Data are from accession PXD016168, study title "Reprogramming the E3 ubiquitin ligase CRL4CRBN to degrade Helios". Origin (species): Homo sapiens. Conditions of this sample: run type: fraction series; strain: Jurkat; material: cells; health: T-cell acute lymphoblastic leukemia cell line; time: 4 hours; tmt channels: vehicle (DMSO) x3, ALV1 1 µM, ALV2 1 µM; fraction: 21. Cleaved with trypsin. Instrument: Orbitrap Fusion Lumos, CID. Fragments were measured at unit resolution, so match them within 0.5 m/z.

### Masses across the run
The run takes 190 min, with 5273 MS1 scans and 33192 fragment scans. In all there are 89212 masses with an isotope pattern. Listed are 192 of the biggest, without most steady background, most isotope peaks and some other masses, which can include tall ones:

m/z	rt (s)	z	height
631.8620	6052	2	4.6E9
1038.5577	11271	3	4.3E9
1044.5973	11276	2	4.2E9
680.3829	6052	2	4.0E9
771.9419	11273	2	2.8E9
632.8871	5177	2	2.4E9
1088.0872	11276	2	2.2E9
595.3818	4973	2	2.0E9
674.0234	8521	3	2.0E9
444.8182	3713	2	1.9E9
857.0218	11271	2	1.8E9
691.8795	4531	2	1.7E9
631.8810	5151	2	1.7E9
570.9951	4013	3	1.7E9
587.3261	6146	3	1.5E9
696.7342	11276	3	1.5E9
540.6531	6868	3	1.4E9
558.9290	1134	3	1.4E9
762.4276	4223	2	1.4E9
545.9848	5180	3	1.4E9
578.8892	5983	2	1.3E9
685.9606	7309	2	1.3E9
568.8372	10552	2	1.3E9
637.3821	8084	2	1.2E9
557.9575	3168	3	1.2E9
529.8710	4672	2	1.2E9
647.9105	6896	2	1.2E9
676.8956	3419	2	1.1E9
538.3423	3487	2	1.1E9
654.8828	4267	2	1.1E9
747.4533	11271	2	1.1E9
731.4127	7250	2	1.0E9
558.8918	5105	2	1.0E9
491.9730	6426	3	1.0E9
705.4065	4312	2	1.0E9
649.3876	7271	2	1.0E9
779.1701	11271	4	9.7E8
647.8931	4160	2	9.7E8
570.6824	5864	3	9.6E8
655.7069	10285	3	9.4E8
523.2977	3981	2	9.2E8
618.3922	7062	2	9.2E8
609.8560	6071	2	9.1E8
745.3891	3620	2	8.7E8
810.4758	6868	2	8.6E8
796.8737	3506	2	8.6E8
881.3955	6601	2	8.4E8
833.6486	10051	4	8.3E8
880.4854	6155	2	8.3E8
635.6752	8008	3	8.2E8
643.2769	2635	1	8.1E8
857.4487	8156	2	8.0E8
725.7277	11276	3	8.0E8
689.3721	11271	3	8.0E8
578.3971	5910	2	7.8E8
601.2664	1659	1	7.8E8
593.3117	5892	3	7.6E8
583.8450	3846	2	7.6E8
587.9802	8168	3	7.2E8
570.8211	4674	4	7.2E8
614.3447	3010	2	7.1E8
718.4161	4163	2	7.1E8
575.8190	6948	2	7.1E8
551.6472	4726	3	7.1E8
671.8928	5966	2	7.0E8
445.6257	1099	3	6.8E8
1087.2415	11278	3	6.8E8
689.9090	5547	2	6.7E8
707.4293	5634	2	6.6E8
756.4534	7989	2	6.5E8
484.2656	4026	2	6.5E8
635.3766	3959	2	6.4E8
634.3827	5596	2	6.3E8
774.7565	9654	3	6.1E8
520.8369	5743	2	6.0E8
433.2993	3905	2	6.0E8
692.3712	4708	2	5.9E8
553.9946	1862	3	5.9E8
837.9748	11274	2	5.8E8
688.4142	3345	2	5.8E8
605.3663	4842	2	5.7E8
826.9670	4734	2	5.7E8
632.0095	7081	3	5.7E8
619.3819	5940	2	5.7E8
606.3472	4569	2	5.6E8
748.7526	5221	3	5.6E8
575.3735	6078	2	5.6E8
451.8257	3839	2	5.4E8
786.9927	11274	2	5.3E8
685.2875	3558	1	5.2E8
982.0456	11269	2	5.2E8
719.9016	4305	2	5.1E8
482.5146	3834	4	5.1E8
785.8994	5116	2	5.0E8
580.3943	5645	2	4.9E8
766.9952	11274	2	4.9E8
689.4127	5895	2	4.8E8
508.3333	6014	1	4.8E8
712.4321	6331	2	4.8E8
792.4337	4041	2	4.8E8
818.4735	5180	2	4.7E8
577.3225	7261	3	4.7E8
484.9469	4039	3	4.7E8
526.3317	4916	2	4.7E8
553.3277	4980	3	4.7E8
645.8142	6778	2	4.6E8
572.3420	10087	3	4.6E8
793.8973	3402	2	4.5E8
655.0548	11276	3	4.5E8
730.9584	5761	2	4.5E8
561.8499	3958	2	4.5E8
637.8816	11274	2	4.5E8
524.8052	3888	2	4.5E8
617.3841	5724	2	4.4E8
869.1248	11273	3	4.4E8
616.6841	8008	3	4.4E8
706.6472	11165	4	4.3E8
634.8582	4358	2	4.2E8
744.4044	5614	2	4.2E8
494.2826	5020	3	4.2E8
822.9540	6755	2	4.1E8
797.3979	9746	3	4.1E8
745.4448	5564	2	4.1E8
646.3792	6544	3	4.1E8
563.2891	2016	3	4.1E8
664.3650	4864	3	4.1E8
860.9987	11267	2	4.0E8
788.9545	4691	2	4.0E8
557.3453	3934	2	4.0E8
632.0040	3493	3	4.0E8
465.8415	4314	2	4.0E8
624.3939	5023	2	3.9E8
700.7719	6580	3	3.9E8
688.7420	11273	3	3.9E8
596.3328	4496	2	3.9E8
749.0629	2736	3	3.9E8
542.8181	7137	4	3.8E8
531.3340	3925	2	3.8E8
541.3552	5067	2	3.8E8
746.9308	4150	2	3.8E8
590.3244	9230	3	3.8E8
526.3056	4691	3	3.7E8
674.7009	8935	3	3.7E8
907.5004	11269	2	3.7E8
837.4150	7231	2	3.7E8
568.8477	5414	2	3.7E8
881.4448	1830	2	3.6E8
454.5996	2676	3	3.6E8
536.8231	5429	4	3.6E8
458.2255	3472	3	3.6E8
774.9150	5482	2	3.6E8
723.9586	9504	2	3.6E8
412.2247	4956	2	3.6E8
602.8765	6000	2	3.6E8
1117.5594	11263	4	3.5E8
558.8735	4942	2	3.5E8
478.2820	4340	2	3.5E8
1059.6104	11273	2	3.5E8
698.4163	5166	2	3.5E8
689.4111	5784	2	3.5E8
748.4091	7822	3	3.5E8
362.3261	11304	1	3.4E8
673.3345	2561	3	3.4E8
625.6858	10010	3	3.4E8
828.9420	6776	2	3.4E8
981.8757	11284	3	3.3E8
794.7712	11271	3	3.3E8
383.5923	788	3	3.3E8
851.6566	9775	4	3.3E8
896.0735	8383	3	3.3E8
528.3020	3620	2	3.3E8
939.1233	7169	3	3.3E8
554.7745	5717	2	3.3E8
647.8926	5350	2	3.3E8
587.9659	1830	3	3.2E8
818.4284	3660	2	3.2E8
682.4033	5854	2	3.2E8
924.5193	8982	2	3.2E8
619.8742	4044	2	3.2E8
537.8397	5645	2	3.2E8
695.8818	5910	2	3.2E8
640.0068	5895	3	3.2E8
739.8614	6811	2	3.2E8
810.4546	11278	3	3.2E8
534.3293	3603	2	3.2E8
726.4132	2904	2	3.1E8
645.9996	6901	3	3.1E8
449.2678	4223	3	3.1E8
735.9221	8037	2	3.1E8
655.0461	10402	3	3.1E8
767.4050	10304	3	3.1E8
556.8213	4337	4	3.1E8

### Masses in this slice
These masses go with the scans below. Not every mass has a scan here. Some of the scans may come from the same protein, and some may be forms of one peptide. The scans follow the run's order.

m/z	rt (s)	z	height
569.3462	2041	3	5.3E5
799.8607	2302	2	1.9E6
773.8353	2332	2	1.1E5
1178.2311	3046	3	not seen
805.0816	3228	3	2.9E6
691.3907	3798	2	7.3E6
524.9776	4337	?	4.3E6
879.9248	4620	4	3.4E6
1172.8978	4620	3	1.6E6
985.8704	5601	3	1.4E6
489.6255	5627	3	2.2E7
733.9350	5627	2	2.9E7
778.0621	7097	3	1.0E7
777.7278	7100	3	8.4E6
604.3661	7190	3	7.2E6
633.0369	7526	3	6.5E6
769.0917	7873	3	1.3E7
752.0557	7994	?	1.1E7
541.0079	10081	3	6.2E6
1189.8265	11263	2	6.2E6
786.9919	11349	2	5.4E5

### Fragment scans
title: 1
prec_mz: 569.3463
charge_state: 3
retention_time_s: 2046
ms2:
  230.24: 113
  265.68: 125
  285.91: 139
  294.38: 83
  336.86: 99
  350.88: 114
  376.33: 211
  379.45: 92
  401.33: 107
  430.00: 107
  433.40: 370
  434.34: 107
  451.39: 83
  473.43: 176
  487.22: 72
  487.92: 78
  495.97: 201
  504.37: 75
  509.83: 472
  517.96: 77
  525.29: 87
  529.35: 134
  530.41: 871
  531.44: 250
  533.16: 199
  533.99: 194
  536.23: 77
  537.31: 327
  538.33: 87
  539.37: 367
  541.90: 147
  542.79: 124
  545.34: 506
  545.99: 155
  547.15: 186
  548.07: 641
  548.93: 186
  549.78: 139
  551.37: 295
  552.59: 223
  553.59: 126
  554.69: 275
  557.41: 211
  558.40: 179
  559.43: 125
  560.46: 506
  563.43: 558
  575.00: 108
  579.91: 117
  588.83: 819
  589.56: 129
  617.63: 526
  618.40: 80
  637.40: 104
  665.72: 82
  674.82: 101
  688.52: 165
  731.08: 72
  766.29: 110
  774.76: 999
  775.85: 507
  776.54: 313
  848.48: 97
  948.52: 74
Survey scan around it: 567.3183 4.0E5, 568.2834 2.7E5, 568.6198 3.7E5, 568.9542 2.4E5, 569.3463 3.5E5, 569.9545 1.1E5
Suggested sequence: (+229.16)-K(+229.16)ITGC(+57.02)ASPGK(+229.16)
P(correct): 99%
Source protein: T-complex protein 1 subunit delta (CCT4, P50991)
Fragment assignments:
294.38	b1++
350.88	b2++
376.33	y1
401.33	b3++
430.00	b4++
433.40	y2
434.34	y2 isotope
509.83	b5++
530.41	y3
531.44	y3 isotope
545.34	b6++
560.46	y9++
563.43	p-H2O+++
588.83	b7++
617.63	y4
637.40	b8++
688.52	y5
848.48	y6

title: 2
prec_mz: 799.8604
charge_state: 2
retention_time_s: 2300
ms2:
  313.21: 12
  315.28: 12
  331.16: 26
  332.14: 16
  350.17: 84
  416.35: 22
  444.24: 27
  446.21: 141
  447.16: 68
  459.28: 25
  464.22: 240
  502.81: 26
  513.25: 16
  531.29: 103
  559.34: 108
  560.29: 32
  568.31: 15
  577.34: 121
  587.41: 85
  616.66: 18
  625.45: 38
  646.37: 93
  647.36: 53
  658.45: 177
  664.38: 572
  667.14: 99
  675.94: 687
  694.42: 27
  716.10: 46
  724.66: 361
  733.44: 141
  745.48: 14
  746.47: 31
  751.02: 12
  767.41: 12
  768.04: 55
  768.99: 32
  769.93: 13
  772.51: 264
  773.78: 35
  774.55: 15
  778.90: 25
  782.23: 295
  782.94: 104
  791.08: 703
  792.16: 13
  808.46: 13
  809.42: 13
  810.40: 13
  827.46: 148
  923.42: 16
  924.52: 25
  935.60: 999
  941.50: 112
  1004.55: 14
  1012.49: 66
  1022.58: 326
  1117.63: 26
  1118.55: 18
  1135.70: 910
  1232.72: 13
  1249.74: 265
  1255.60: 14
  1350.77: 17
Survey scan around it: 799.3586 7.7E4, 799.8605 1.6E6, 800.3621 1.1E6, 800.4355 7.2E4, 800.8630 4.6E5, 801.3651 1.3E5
Suggested sequence: (+229.16)-NDQANYSLNTDD
P(correct): 99%
Source protein: Adenosine deaminase (ADA, P00813)
Fragment assignments:
350.17	y3
446.21	y4-H2O
459.28	b2
464.22	y4
559.34	a3 or y5-H2O
577.34	y5
587.41	b3
646.37	y6-H2O
658.45	b4
664.38	y6
772.51	b5
791.08	p-H2O++
827.46	y7
924.52	y8-NH3
935.60	b6
941.50	y8
1004.55	b7-H2O
1012.49	y9
1022.58	b7
1117.63	b8-H2O
1135.70	b8
1249.74	b9
1350.77	b10

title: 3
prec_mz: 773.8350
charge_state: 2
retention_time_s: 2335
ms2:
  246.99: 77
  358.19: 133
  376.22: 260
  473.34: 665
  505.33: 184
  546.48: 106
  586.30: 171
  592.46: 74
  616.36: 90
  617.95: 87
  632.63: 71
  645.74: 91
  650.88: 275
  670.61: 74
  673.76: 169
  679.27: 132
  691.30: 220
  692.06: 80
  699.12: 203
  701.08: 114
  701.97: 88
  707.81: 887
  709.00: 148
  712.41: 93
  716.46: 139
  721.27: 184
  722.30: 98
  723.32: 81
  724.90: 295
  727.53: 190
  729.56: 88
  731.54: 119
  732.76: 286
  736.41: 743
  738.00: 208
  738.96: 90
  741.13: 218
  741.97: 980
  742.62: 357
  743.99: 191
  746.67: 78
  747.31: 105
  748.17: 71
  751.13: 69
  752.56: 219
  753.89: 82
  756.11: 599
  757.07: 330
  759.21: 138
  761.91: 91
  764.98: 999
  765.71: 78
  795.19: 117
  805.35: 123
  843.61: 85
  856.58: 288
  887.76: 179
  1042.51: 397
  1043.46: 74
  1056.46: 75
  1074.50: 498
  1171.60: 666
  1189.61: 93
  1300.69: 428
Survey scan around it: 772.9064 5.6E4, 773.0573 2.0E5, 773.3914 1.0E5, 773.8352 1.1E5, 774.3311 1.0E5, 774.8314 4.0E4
Suggested sequence: (+229.16)-QDPGDNWEEGGGG
P(correct): 99%
Source protein: Protein CDV3 homolog (CDV3, Q9UKY7)
Fragment assignments:
246.99	y4
358.19	y5-H2O or b1
376.22	y5
473.34	b2
505.33	y6
691.30	y7
742.62	b5
764.98	p-H2O++
805.35	y8
856.58	b6
1042.51	b7
1043.46	b7 isotope
1056.46	y11-H2O
1074.50	y11
1171.60	b8
1189.61	y12
1300.69	b9

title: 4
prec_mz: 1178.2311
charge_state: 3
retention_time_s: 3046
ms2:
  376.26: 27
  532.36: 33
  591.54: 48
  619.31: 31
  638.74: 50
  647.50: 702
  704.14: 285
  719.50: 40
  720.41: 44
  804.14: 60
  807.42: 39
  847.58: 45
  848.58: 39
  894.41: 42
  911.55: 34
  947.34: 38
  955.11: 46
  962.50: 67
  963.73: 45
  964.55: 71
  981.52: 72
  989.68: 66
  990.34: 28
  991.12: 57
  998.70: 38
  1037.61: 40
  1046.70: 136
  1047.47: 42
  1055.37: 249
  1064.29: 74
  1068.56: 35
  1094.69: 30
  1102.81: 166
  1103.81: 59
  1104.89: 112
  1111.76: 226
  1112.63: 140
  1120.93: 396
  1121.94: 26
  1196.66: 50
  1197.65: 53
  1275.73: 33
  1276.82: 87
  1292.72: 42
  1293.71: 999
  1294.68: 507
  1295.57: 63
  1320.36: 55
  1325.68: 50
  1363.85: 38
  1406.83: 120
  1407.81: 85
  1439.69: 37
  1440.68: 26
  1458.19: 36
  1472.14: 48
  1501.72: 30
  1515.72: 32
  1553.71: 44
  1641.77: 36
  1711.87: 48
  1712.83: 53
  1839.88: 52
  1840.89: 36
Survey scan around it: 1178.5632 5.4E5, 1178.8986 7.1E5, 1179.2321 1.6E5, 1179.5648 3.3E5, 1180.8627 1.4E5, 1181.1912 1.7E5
Suggested sequence: (+229.16)-SSQSTSSSSQENNSAQSSLLPSM(+15.99)NEQSQK(+229.16)
P(correct): 99%
Source protein: Transcription termination factor 3, mitochondrial (MTERF3, Q96E29)
Fragment assignments:
532.36	b3
591.54	y3
619.31	b4
647.50	y9++
704.14	y10++
719.50	y4
720.41	b5
804.14	y12++
807.42	b6
894.41	b7
947.34	y15++
955.11	b17-H2O++
962.50	y6
981.52	b8
1055.37	b19-H2O++
1064.29	b19++
1068.56	b9
1104.89	y18++
1111.76	b20-H2O++
1120.93	b20++
1275.73	y9-H2O
1276.82	y21++
1293.71	y9
1294.68	y9 isotope
1320.36	y22++
1325.68	b11
1363.85	y23++
1406.83	y10
1439.69	b12
1440.68	b12 isotope
1553.71	b13
1711.87	b15
1712.83	b15 isotope
1839.88	b16
1840.89	b16 isotope

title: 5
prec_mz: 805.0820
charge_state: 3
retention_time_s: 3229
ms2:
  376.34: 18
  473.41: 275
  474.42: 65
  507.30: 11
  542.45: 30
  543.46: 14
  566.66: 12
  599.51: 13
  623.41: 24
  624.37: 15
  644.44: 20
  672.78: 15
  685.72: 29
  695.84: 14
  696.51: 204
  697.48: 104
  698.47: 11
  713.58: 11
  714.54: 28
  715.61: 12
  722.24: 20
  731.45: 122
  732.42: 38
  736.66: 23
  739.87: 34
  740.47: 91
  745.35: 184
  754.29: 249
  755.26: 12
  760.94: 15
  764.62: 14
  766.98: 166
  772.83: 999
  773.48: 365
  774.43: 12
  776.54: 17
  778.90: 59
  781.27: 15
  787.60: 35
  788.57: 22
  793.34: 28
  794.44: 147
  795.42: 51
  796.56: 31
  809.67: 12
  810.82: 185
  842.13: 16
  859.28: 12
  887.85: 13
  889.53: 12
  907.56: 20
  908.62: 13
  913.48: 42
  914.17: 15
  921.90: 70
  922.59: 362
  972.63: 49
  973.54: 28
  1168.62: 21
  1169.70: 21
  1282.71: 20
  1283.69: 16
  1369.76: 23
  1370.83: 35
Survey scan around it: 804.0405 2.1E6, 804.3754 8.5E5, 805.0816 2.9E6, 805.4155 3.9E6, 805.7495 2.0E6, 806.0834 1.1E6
Suggested sequence: (+229.16)-QNTASPGSPVNSHLPGS(+79.97)PK(+229.16)
P(correct): 98%
Source protein: PH and SEC7 domain-containing protein 4 (PSD4, Q8NDX1)
Fragment assignments:
473.41	y2
474.42	y2 isotope
542.45	y3-H3PO4
543.46	y3-H3PO4 isotope
696.51	y5-H3PO4
731.45	b5
732.42	b5 isotope
745.35	b13-H2O++ or b13-NH3++
754.29	b13++
772.83	p-H3PO4+++
794.44	y5
795.42	y5 isotope
810.82	b14++
907.56	y6
908.62	y6 isotope
921.90	b17-H3PO4++
972.63	b8
973.54	b8 isotope
1168.62	b10
1282.71	b11
1283.69	b11 isotope
1369.76	b12

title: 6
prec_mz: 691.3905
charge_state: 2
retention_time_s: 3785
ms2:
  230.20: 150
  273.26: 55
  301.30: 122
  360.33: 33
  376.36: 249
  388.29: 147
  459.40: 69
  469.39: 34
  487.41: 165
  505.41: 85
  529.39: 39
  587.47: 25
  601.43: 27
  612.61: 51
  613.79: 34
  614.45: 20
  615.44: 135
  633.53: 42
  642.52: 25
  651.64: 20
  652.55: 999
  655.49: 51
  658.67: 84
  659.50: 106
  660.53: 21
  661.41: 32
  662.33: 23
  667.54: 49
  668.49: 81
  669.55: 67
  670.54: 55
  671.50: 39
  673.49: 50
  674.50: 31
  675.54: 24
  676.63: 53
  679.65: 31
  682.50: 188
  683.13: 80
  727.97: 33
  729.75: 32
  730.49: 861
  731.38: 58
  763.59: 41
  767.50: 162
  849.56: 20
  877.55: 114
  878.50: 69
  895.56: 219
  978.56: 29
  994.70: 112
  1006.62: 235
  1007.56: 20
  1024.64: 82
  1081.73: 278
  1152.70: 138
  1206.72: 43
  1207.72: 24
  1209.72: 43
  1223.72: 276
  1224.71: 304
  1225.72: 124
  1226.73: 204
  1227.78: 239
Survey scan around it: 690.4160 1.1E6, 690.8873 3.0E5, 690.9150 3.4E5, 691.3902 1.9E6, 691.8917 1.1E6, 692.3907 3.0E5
Suggested sequence: (+229.16)-ASVQDFEK(+229.16)
P(correct): 99%
Source protein: Transcription termination factor 3, mitochondrial (MTERF3, Q96E29)
Fragment assignments:
273.26	a1
301.30	b1
360.33	a2
376.36	y1
388.29	b2
459.40	a3
469.39	b3-H2O
487.41	b3
505.41	y2
587.47	a4
615.44	b4
652.55	y3
682.50	p-H2O++
730.49	b5
731.38	b5 isotope
767.50	y4
849.56	a6
877.55	b6
895.56	y5
978.56	a7
994.70	y6
1006.62	b7
1007.56	b7 isotope
1081.73	y7

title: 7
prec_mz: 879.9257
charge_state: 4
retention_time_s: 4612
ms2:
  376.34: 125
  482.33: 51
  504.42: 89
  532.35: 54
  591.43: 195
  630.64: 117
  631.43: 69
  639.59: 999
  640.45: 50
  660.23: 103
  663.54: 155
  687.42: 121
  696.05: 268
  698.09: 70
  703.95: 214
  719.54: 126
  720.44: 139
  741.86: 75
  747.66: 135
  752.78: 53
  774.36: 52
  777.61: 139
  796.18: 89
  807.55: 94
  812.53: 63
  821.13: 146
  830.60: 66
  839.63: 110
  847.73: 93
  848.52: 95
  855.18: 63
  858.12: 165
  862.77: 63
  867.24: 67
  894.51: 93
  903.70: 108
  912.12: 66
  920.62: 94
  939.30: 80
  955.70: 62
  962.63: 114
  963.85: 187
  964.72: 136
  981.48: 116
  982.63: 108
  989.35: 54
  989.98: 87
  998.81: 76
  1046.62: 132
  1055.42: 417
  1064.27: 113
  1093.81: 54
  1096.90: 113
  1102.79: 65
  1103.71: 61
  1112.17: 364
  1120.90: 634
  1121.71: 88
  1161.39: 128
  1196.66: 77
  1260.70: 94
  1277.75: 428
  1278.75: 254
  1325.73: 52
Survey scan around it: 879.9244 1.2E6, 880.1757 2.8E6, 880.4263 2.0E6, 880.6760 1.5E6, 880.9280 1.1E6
Relative to scan 4, the neutral mass is about 16.00 Da lighter. Shared peaks include that scan's b7, b8, b11, b19++, b20++, y3, y4 and y6. Moved by the same mass, divided by the ion's charge: that scan's y9 to 1277.75, y9++ to 639.59, y10++ to 696.05, y12++ to 796.18, y15++ to 939.30.
Suggested sequence: (+229.16)-SSQSTSSSSQENNSAQSSLLPSMNEQSQK(+229.16)
P(correct): 99%
Source protein: Transcription termination factor 3, mitochondrial (MTERF3, Q96E29)
Fragment assignments:
376.34	y1
504.42	y2
532.35	b3
591.43	y3
639.59	y9++
663.54	b11++
696.05	y10++
719.54	y4
720.44	b5
796.18	y12++
807.55	b6
821.13	b14++
839.63	y13++
848.52	y5
894.51	b7
903.70	y14++
920.62	b16++
939.30	y15++
962.63	y6
963.85	b17++
981.48	b8
1055.42	b19-H2O++
1064.27	b19++
1096.90	y18++
1120.90	b20++
1161.39	y19++
1196.66	b10
1260.70	y9-NH3
1277.75	y9
1278.75	y9 isotope
1325.73	b11

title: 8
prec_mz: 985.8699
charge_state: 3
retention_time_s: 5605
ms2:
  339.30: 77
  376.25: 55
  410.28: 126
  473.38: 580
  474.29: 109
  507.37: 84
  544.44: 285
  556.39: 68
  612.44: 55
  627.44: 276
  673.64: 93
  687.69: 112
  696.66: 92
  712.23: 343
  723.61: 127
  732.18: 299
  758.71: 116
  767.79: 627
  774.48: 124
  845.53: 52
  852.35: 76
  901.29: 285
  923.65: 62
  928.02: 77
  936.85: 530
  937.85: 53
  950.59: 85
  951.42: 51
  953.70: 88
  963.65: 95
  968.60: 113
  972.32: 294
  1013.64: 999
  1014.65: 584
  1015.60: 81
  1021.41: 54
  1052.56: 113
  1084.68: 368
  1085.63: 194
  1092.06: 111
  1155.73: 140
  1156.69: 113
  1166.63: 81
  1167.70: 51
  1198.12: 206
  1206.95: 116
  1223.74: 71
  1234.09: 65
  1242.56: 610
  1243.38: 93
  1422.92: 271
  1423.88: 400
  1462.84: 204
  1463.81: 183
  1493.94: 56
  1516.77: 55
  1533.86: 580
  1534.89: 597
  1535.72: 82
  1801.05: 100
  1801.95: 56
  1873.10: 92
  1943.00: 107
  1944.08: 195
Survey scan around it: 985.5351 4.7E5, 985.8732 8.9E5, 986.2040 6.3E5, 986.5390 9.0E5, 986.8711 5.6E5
Suggested sequence: (+229.16)-PSAAAPQAENGPAAAPAVAAPAATEAPK(+229.16)
P(correct): 99%
Source protein: Spliceosome associated factor 3, U4/U6 recycling protein (SART3, Q15020)
Fragment assignments:
376.25	y1
473.38	y2
474.29	y2 isotope
507.37	y8++
544.44	y3
556.39	b4
612.44	b11++
627.44	b5
673.64	y4
696.66	b13++
712.23	y13++
732.18	b14++
758.71	b15-H2O++
767.79	b15++
774.48	y5
845.53	y6
901.29	b18++
923.65	b8
936.85	b19++
972.32	b20++
1013.64	y8
1014.65	y8 isotope
1052.56	b9 or y21++
1084.68	y9
1085.63	y9 isotope
1092.06	b23++
1155.73	y10
1156.69	y10 isotope
1166.63	b10
1167.70	b10 isotope
1206.95	b25++
1223.74	b11
1242.56	b26++
1422.92	y13
1462.84	b14
1463.81	b14 isotope
1493.94	y14
1516.77	b15-NH3
1533.86	b15
1534.89	b15 isotope
1801.05	b18
1801.95	b18 isotope
1943.00	b20

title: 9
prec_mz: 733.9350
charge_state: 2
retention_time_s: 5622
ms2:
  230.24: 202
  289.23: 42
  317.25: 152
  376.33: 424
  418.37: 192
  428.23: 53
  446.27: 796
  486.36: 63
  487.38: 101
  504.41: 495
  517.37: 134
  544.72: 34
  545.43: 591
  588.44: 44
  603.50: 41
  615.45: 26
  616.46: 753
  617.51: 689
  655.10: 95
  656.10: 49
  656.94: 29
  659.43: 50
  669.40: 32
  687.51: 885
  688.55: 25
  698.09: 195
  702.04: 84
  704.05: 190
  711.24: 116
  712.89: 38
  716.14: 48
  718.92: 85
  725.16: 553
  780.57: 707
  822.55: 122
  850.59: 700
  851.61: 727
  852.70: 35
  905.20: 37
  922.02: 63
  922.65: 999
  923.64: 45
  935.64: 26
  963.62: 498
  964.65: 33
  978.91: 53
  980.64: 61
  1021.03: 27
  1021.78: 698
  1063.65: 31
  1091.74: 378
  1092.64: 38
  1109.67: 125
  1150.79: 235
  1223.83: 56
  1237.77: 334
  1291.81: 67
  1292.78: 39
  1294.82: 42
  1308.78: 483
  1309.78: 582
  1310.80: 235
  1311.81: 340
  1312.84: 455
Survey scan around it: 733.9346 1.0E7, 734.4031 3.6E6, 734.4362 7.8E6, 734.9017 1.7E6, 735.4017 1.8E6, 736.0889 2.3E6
Suggested sequence: (+229.16)-SEVAAYLQK(+229.16)
P(correct): 99%
Source protein: PH and SEC7 domain-containing protein 4 (PSD4, Q8NDX1)
Fragment assignments:
289.23	a1
317.25	b1
376.33	y1
418.37	a2
428.23	b2-H2O
446.27	b2
486.36	y2-H2O
487.38	y2-NH3
504.41	y2
517.37	a3
545.43	b3
588.44	a4
616.46	b4
617.51	y3
659.43	a5
669.40	b5-H2O
687.51	b5
688.55	b5 isotope
725.16	p-H2O++
780.57	y4
822.55	a6
850.59	b6
851.61	y5
852.70	y5 isotope
922.65	y6
923.64	y6 isotope
935.64	a7
963.62	b7
964.65	b7 isotope
1021.78	y7
1063.65	a8
1091.74	b8
1092.64	b8 isotope
1150.79	y8

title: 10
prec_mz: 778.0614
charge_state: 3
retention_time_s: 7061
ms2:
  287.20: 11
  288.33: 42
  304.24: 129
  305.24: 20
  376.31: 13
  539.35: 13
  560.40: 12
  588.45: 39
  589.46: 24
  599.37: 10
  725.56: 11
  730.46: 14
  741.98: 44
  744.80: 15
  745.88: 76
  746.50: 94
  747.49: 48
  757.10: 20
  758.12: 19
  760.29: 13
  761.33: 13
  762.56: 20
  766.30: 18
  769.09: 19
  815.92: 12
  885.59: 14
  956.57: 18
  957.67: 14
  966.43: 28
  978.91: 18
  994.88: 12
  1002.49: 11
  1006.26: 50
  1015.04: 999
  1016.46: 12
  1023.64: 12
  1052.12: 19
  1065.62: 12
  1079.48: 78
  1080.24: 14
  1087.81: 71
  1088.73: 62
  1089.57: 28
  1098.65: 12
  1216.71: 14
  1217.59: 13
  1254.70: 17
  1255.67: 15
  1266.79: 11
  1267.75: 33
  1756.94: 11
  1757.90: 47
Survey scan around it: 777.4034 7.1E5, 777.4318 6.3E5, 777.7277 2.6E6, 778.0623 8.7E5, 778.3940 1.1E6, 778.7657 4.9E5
Suggested sequence: (+229.16)-GGPFWPQVTLNSQDRDER selected as M+1
P(correct): 45%
Other possibilities: (+229.16)-GGPFWPQVTLN(+0.98)SQDRDER, 20%; (+229.16)-GGPFWPQVTLNSQ(+0.98)DRDER, 10%; something unlisted, 25%
Either deamidation, or the instrument picked a heavier isotope.
Source protein: PH and SEC7 domain-containing protein 4 (PSD4, Q8NDX1), if the peptide is right
Fragment assignments, assuming the first:
288.33	y4++
304.24	y2
588.45	b4
746.50	a5
1079.48	b17++
1756.94	b14

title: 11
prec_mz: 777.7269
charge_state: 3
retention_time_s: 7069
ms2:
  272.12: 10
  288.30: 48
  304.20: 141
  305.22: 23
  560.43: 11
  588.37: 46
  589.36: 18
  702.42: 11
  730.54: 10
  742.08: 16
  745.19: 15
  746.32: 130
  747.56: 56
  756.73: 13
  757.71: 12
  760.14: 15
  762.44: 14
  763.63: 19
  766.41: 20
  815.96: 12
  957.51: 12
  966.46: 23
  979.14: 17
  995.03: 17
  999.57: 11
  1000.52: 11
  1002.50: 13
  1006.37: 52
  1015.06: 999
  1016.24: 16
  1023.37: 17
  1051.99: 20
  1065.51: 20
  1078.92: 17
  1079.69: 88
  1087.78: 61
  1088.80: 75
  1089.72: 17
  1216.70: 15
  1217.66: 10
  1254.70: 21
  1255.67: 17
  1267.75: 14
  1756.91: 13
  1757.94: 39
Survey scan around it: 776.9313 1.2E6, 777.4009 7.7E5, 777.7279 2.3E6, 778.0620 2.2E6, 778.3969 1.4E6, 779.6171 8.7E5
Suggested sequence: (+229.16)-GGPFWPQVTLNSQDRDER
P(correct): 90%
Source protein: PH and SEC7 domain-containing protein 4 (PSD4, Q8NDX1)
Fragment assignments:
288.30	y4++
304.20	y2
588.37	b4
589.36	b4 isotope
746.32	a5
1756.91	b14

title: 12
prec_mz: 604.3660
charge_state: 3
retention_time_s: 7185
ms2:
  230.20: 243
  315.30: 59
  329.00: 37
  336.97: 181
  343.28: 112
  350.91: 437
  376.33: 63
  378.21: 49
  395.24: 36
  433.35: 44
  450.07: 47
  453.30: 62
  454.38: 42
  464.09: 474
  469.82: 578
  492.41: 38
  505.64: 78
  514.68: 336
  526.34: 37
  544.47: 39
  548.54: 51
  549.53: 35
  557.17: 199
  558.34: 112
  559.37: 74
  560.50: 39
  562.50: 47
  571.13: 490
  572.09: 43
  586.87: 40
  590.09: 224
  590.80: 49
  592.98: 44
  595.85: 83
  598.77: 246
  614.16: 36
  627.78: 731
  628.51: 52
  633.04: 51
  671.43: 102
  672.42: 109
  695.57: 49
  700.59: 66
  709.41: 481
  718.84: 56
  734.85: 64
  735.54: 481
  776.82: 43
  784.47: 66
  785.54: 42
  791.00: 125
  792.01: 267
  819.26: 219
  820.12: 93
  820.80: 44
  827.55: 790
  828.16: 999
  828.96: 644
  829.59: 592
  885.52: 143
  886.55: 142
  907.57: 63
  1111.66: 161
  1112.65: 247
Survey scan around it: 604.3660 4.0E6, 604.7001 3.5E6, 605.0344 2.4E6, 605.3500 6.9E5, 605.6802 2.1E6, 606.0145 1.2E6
Suggested sequence: (+229.16)-IK(+229.16)PETILYYGR
P(correct): 99%
Source protein: Adenosine deaminase (ADA, P00813)
Fragment assignments:
315.30	a1
343.28	b1
350.91	b2++
378.21	y3-NH3
395.24	y3
464.09	b4++
514.68	b5++
571.13	b6++
598.77	p-H2O+++
627.78	b7++
671.43	y5
672.42	a2
700.59	b2
709.41	b8++
784.47	y6
785.54	y6 isotope
819.26	b10++
885.52	y7
1111.66	y9

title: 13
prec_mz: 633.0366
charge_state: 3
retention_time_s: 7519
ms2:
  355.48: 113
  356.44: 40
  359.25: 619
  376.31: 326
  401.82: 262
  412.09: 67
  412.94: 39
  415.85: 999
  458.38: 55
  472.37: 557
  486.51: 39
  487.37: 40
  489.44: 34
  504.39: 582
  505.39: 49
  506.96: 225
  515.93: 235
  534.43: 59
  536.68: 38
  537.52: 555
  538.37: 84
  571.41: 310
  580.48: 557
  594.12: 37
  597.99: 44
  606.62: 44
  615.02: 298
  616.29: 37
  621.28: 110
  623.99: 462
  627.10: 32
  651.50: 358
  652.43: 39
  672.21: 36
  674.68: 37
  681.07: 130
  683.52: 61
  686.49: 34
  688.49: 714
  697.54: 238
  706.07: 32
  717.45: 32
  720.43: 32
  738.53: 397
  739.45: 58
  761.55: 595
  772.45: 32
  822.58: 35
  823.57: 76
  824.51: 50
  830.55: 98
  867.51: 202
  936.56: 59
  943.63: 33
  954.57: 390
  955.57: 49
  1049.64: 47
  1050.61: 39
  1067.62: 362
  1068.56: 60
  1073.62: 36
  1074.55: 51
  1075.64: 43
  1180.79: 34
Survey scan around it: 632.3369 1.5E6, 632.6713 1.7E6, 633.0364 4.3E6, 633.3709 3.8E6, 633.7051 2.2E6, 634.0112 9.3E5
Suggested sequence: (+229.16)-GIHPT(-18.01)IISESFQK(+229.16)
P(correct): 85%
Other possibilities: something unlisted, 15%
Source protein: T-complex protein 1 subunit delta (CCT4, P50991)
Fragment assignments:
359.25	b5++ or y1-NH3
376.31	y1
415.85	b6++
472.37	b7++
487.37	y2-NH3
504.39	y2
505.39	y2 isotope
506.96	b8-H2O++
515.93	b8++
534.43	y7++
537.52	b3
538.37	b3 isotope
571.41	b9-H2O++
580.48	b9++
615.02	b10-H2O++
623.99	b10++
651.50	y3
652.43	y3 isotope
681.07	y10++
688.49	b11-H2O++
697.54	b11++
717.45	b5
720.43	y4-H2O
738.53	y4
739.45	y4 isotope
761.55	b12++
830.55	b6
867.51	y5
936.56	y6-H2O
943.63	b7
954.57	y6
955.57	y6 isotope
1049.64	y7-H2O
1067.62	y7
1068.56	y7 isotope
1180.79	y8

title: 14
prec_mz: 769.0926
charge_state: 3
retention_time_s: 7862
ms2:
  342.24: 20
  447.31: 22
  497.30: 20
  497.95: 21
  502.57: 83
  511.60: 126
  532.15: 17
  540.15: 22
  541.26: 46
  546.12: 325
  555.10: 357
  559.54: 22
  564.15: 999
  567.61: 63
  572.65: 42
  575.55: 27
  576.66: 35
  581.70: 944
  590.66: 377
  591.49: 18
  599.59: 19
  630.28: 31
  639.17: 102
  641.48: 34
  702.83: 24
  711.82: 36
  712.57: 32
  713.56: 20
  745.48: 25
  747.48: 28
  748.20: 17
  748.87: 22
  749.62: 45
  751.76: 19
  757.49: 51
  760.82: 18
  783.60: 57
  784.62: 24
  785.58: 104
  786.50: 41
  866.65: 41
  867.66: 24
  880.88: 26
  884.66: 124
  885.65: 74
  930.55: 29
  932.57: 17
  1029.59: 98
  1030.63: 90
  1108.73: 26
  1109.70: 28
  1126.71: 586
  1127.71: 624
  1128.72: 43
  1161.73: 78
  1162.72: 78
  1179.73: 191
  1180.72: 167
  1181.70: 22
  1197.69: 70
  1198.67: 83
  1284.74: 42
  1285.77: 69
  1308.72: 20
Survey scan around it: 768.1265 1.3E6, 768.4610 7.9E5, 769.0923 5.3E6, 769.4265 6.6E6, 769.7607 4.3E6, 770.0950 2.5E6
Suggested sequence: (+229.16)-INLAAATHSAPPFPAAVGSQR
P(correct): 99%
Source protein: PH and SEC7 domain-containing protein 4 (PSD4, Q8NDX1)
Fragment assignments:
447.31	y4
502.57	b8-H2O++ or y15-H2O+++
511.60	b8++
555.10	b9++
564.15	y11++
581.70	b10-H2O++
590.66	b10++
639.17	b11++
641.48	b4
712.57	b5
783.60	b6
784.62	b6 isotope
785.58	y8
786.50	y8 isotope
866.65	b7-H2O
884.66	b7
885.65	b7 isotope
932.57	y9
1029.59	y10
1108.73	b9
1126.71	y11
1161.73	b10-H2O
1179.73	b10
1180.72	b10 isotope
1197.69	y12
1284.74	y13

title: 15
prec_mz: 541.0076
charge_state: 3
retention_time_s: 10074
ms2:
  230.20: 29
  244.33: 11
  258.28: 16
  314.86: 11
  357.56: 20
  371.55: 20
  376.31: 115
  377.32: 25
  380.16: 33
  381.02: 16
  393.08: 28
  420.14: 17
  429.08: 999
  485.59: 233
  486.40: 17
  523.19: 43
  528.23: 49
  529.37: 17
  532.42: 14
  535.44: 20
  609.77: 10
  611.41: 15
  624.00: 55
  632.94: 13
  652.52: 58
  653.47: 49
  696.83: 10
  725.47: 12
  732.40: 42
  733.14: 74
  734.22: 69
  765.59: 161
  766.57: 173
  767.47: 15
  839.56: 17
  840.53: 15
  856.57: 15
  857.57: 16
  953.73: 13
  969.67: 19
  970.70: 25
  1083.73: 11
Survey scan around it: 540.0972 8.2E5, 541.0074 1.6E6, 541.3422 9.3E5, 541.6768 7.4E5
Suggested sequence: (+229.16)-RELLDLLYK(+229.16)
P(correct): 99%
Source protein: Adenosine deaminase (ADA, P00813)
Fragment assignments:
371.55	b4++
376.31	y1
377.32	y1 isotope
429.08	b5++
485.59	b6++
652.52	y3
765.59	y4

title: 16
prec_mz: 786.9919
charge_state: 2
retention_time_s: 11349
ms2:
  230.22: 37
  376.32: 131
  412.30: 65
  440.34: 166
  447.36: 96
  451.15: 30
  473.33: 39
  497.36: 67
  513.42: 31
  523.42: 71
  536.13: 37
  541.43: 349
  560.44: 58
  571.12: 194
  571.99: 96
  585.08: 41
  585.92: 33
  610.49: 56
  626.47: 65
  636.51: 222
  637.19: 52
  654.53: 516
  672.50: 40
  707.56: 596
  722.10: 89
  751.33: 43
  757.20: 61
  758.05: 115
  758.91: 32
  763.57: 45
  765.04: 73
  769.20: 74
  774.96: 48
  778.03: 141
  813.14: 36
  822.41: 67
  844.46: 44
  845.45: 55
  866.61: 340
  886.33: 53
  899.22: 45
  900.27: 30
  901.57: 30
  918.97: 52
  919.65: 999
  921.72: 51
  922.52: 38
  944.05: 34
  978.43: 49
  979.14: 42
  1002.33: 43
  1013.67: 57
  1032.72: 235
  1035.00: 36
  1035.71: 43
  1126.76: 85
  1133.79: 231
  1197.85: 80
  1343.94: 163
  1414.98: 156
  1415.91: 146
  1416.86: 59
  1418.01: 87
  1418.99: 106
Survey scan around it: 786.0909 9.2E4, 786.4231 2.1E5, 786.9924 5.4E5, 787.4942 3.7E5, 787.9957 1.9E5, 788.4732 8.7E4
Suggested sequence: (+229.16)-PLTLPDFLAK(+229.16)
P(correct): 99%
Source protein: Adenosine deaminase (ADA, P00813)
Fragment assignments:
376.32	y1
440.34	b2
447.36	y2
513.42	a3
523.42	b3-H2O
541.43	b3
560.44	y3
626.47	a4
636.51	b4-H2O
654.53	b4
707.56	y4
778.03	p-H2O++
866.61	b6
901.57	y6-H2O
919.65	y6
1013.67	b7
1032.72	y7
1126.76	b8
1133.79	y8
1197.85	b9

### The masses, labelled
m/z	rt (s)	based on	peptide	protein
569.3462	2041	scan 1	(+229.16)-K(+229.16)ITGC(+57.02)ASPGK(+229.16)	CCT4
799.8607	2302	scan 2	(+229.16)-NDQANYSLNTDD	ADA
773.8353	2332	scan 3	(+229.16)-QDPGDNWEEGGGG	CDV3
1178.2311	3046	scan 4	(+229.16)-SSQSTSSSSQENNSAQSSLLPSM(+15.99)NEQSQK(+229.16)	MTERF3
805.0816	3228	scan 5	(+229.16)-QNTASPGSPVNSHLPGS(+79.97)PK(+229.16)	PSD4
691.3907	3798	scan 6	(+229.16)-ASVQDFEK(+229.16)	MTERF3
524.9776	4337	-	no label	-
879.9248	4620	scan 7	(+229.16)-SSQSTSSSSQENNSAQSSLLPSMNEQSQK(+229.16)	MTERF3
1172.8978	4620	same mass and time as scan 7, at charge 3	(+229.16)-SSQSTSSSSQENNSAQSSLLPSMNEQSQK(+229.16)	MTERF3
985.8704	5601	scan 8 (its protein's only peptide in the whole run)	(+229.16)-PSAAAPQAENGPAAAPAVAAPAATEAPK(+229.16)	SART3 (rests on one peptide)
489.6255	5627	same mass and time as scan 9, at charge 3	(+229.16)-SEVAAYLQK(+229.16)	PSD4
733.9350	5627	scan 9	(+229.16)-SEVAAYLQK(+229.16)	PSD4
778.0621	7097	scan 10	(+229.16)-GGPFWPQVTLNSQDRDER selected as M+1 (only a guess)	PSD4, if the peptide is right
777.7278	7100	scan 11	(+229.16)-GGPFWPQVTLNSQDRDER	PSD4
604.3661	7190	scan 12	(+229.16)-IK(+229.16)PETILYYGR	ADA
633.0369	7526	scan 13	(+229.16)-GIHPT(-18.01)IISESFQK(+229.16)	CCT4
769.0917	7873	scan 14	(+229.16)-INLAAATHSAPPFPAAVGSQR	PSD4
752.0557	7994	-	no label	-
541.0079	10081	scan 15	(+229.16)-RELLDLLYK(+229.16)	ADA
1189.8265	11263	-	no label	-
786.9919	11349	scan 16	(+229.16)-PLTLPDFLAK(+229.16)	ADA

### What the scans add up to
- Scans 1 and 13: 2 peptides of T-complex protein 1 subunit delta (CCT4, P50991). These scans cover residues 127-139 and 375-384 of its 539 residues.
- Scans 2, 12, 15 and 16: 4 peptides of Adenosine deaminase (ADA, P00813). These scans cover residues 22-32, 55-64, 285-296 and 341-349 of its 363 residues.
- Scans 4, 6 and 7: 2 peptides of Transcription termination factor 3, mitochondrial (MTERF3, Q96E29). These scans cover residues 69-97 and 405-412 of its 417 residues.
- Scans 5, 9, 11 and 14: 4 peptides of PH and SEC7 domain-containing protein 4 (PSD4, Q8NDX1). These scans cover residues 127-145, 402-419, 604-612 and 887-907 of its 1056 residues. Scan 10 may belong here too.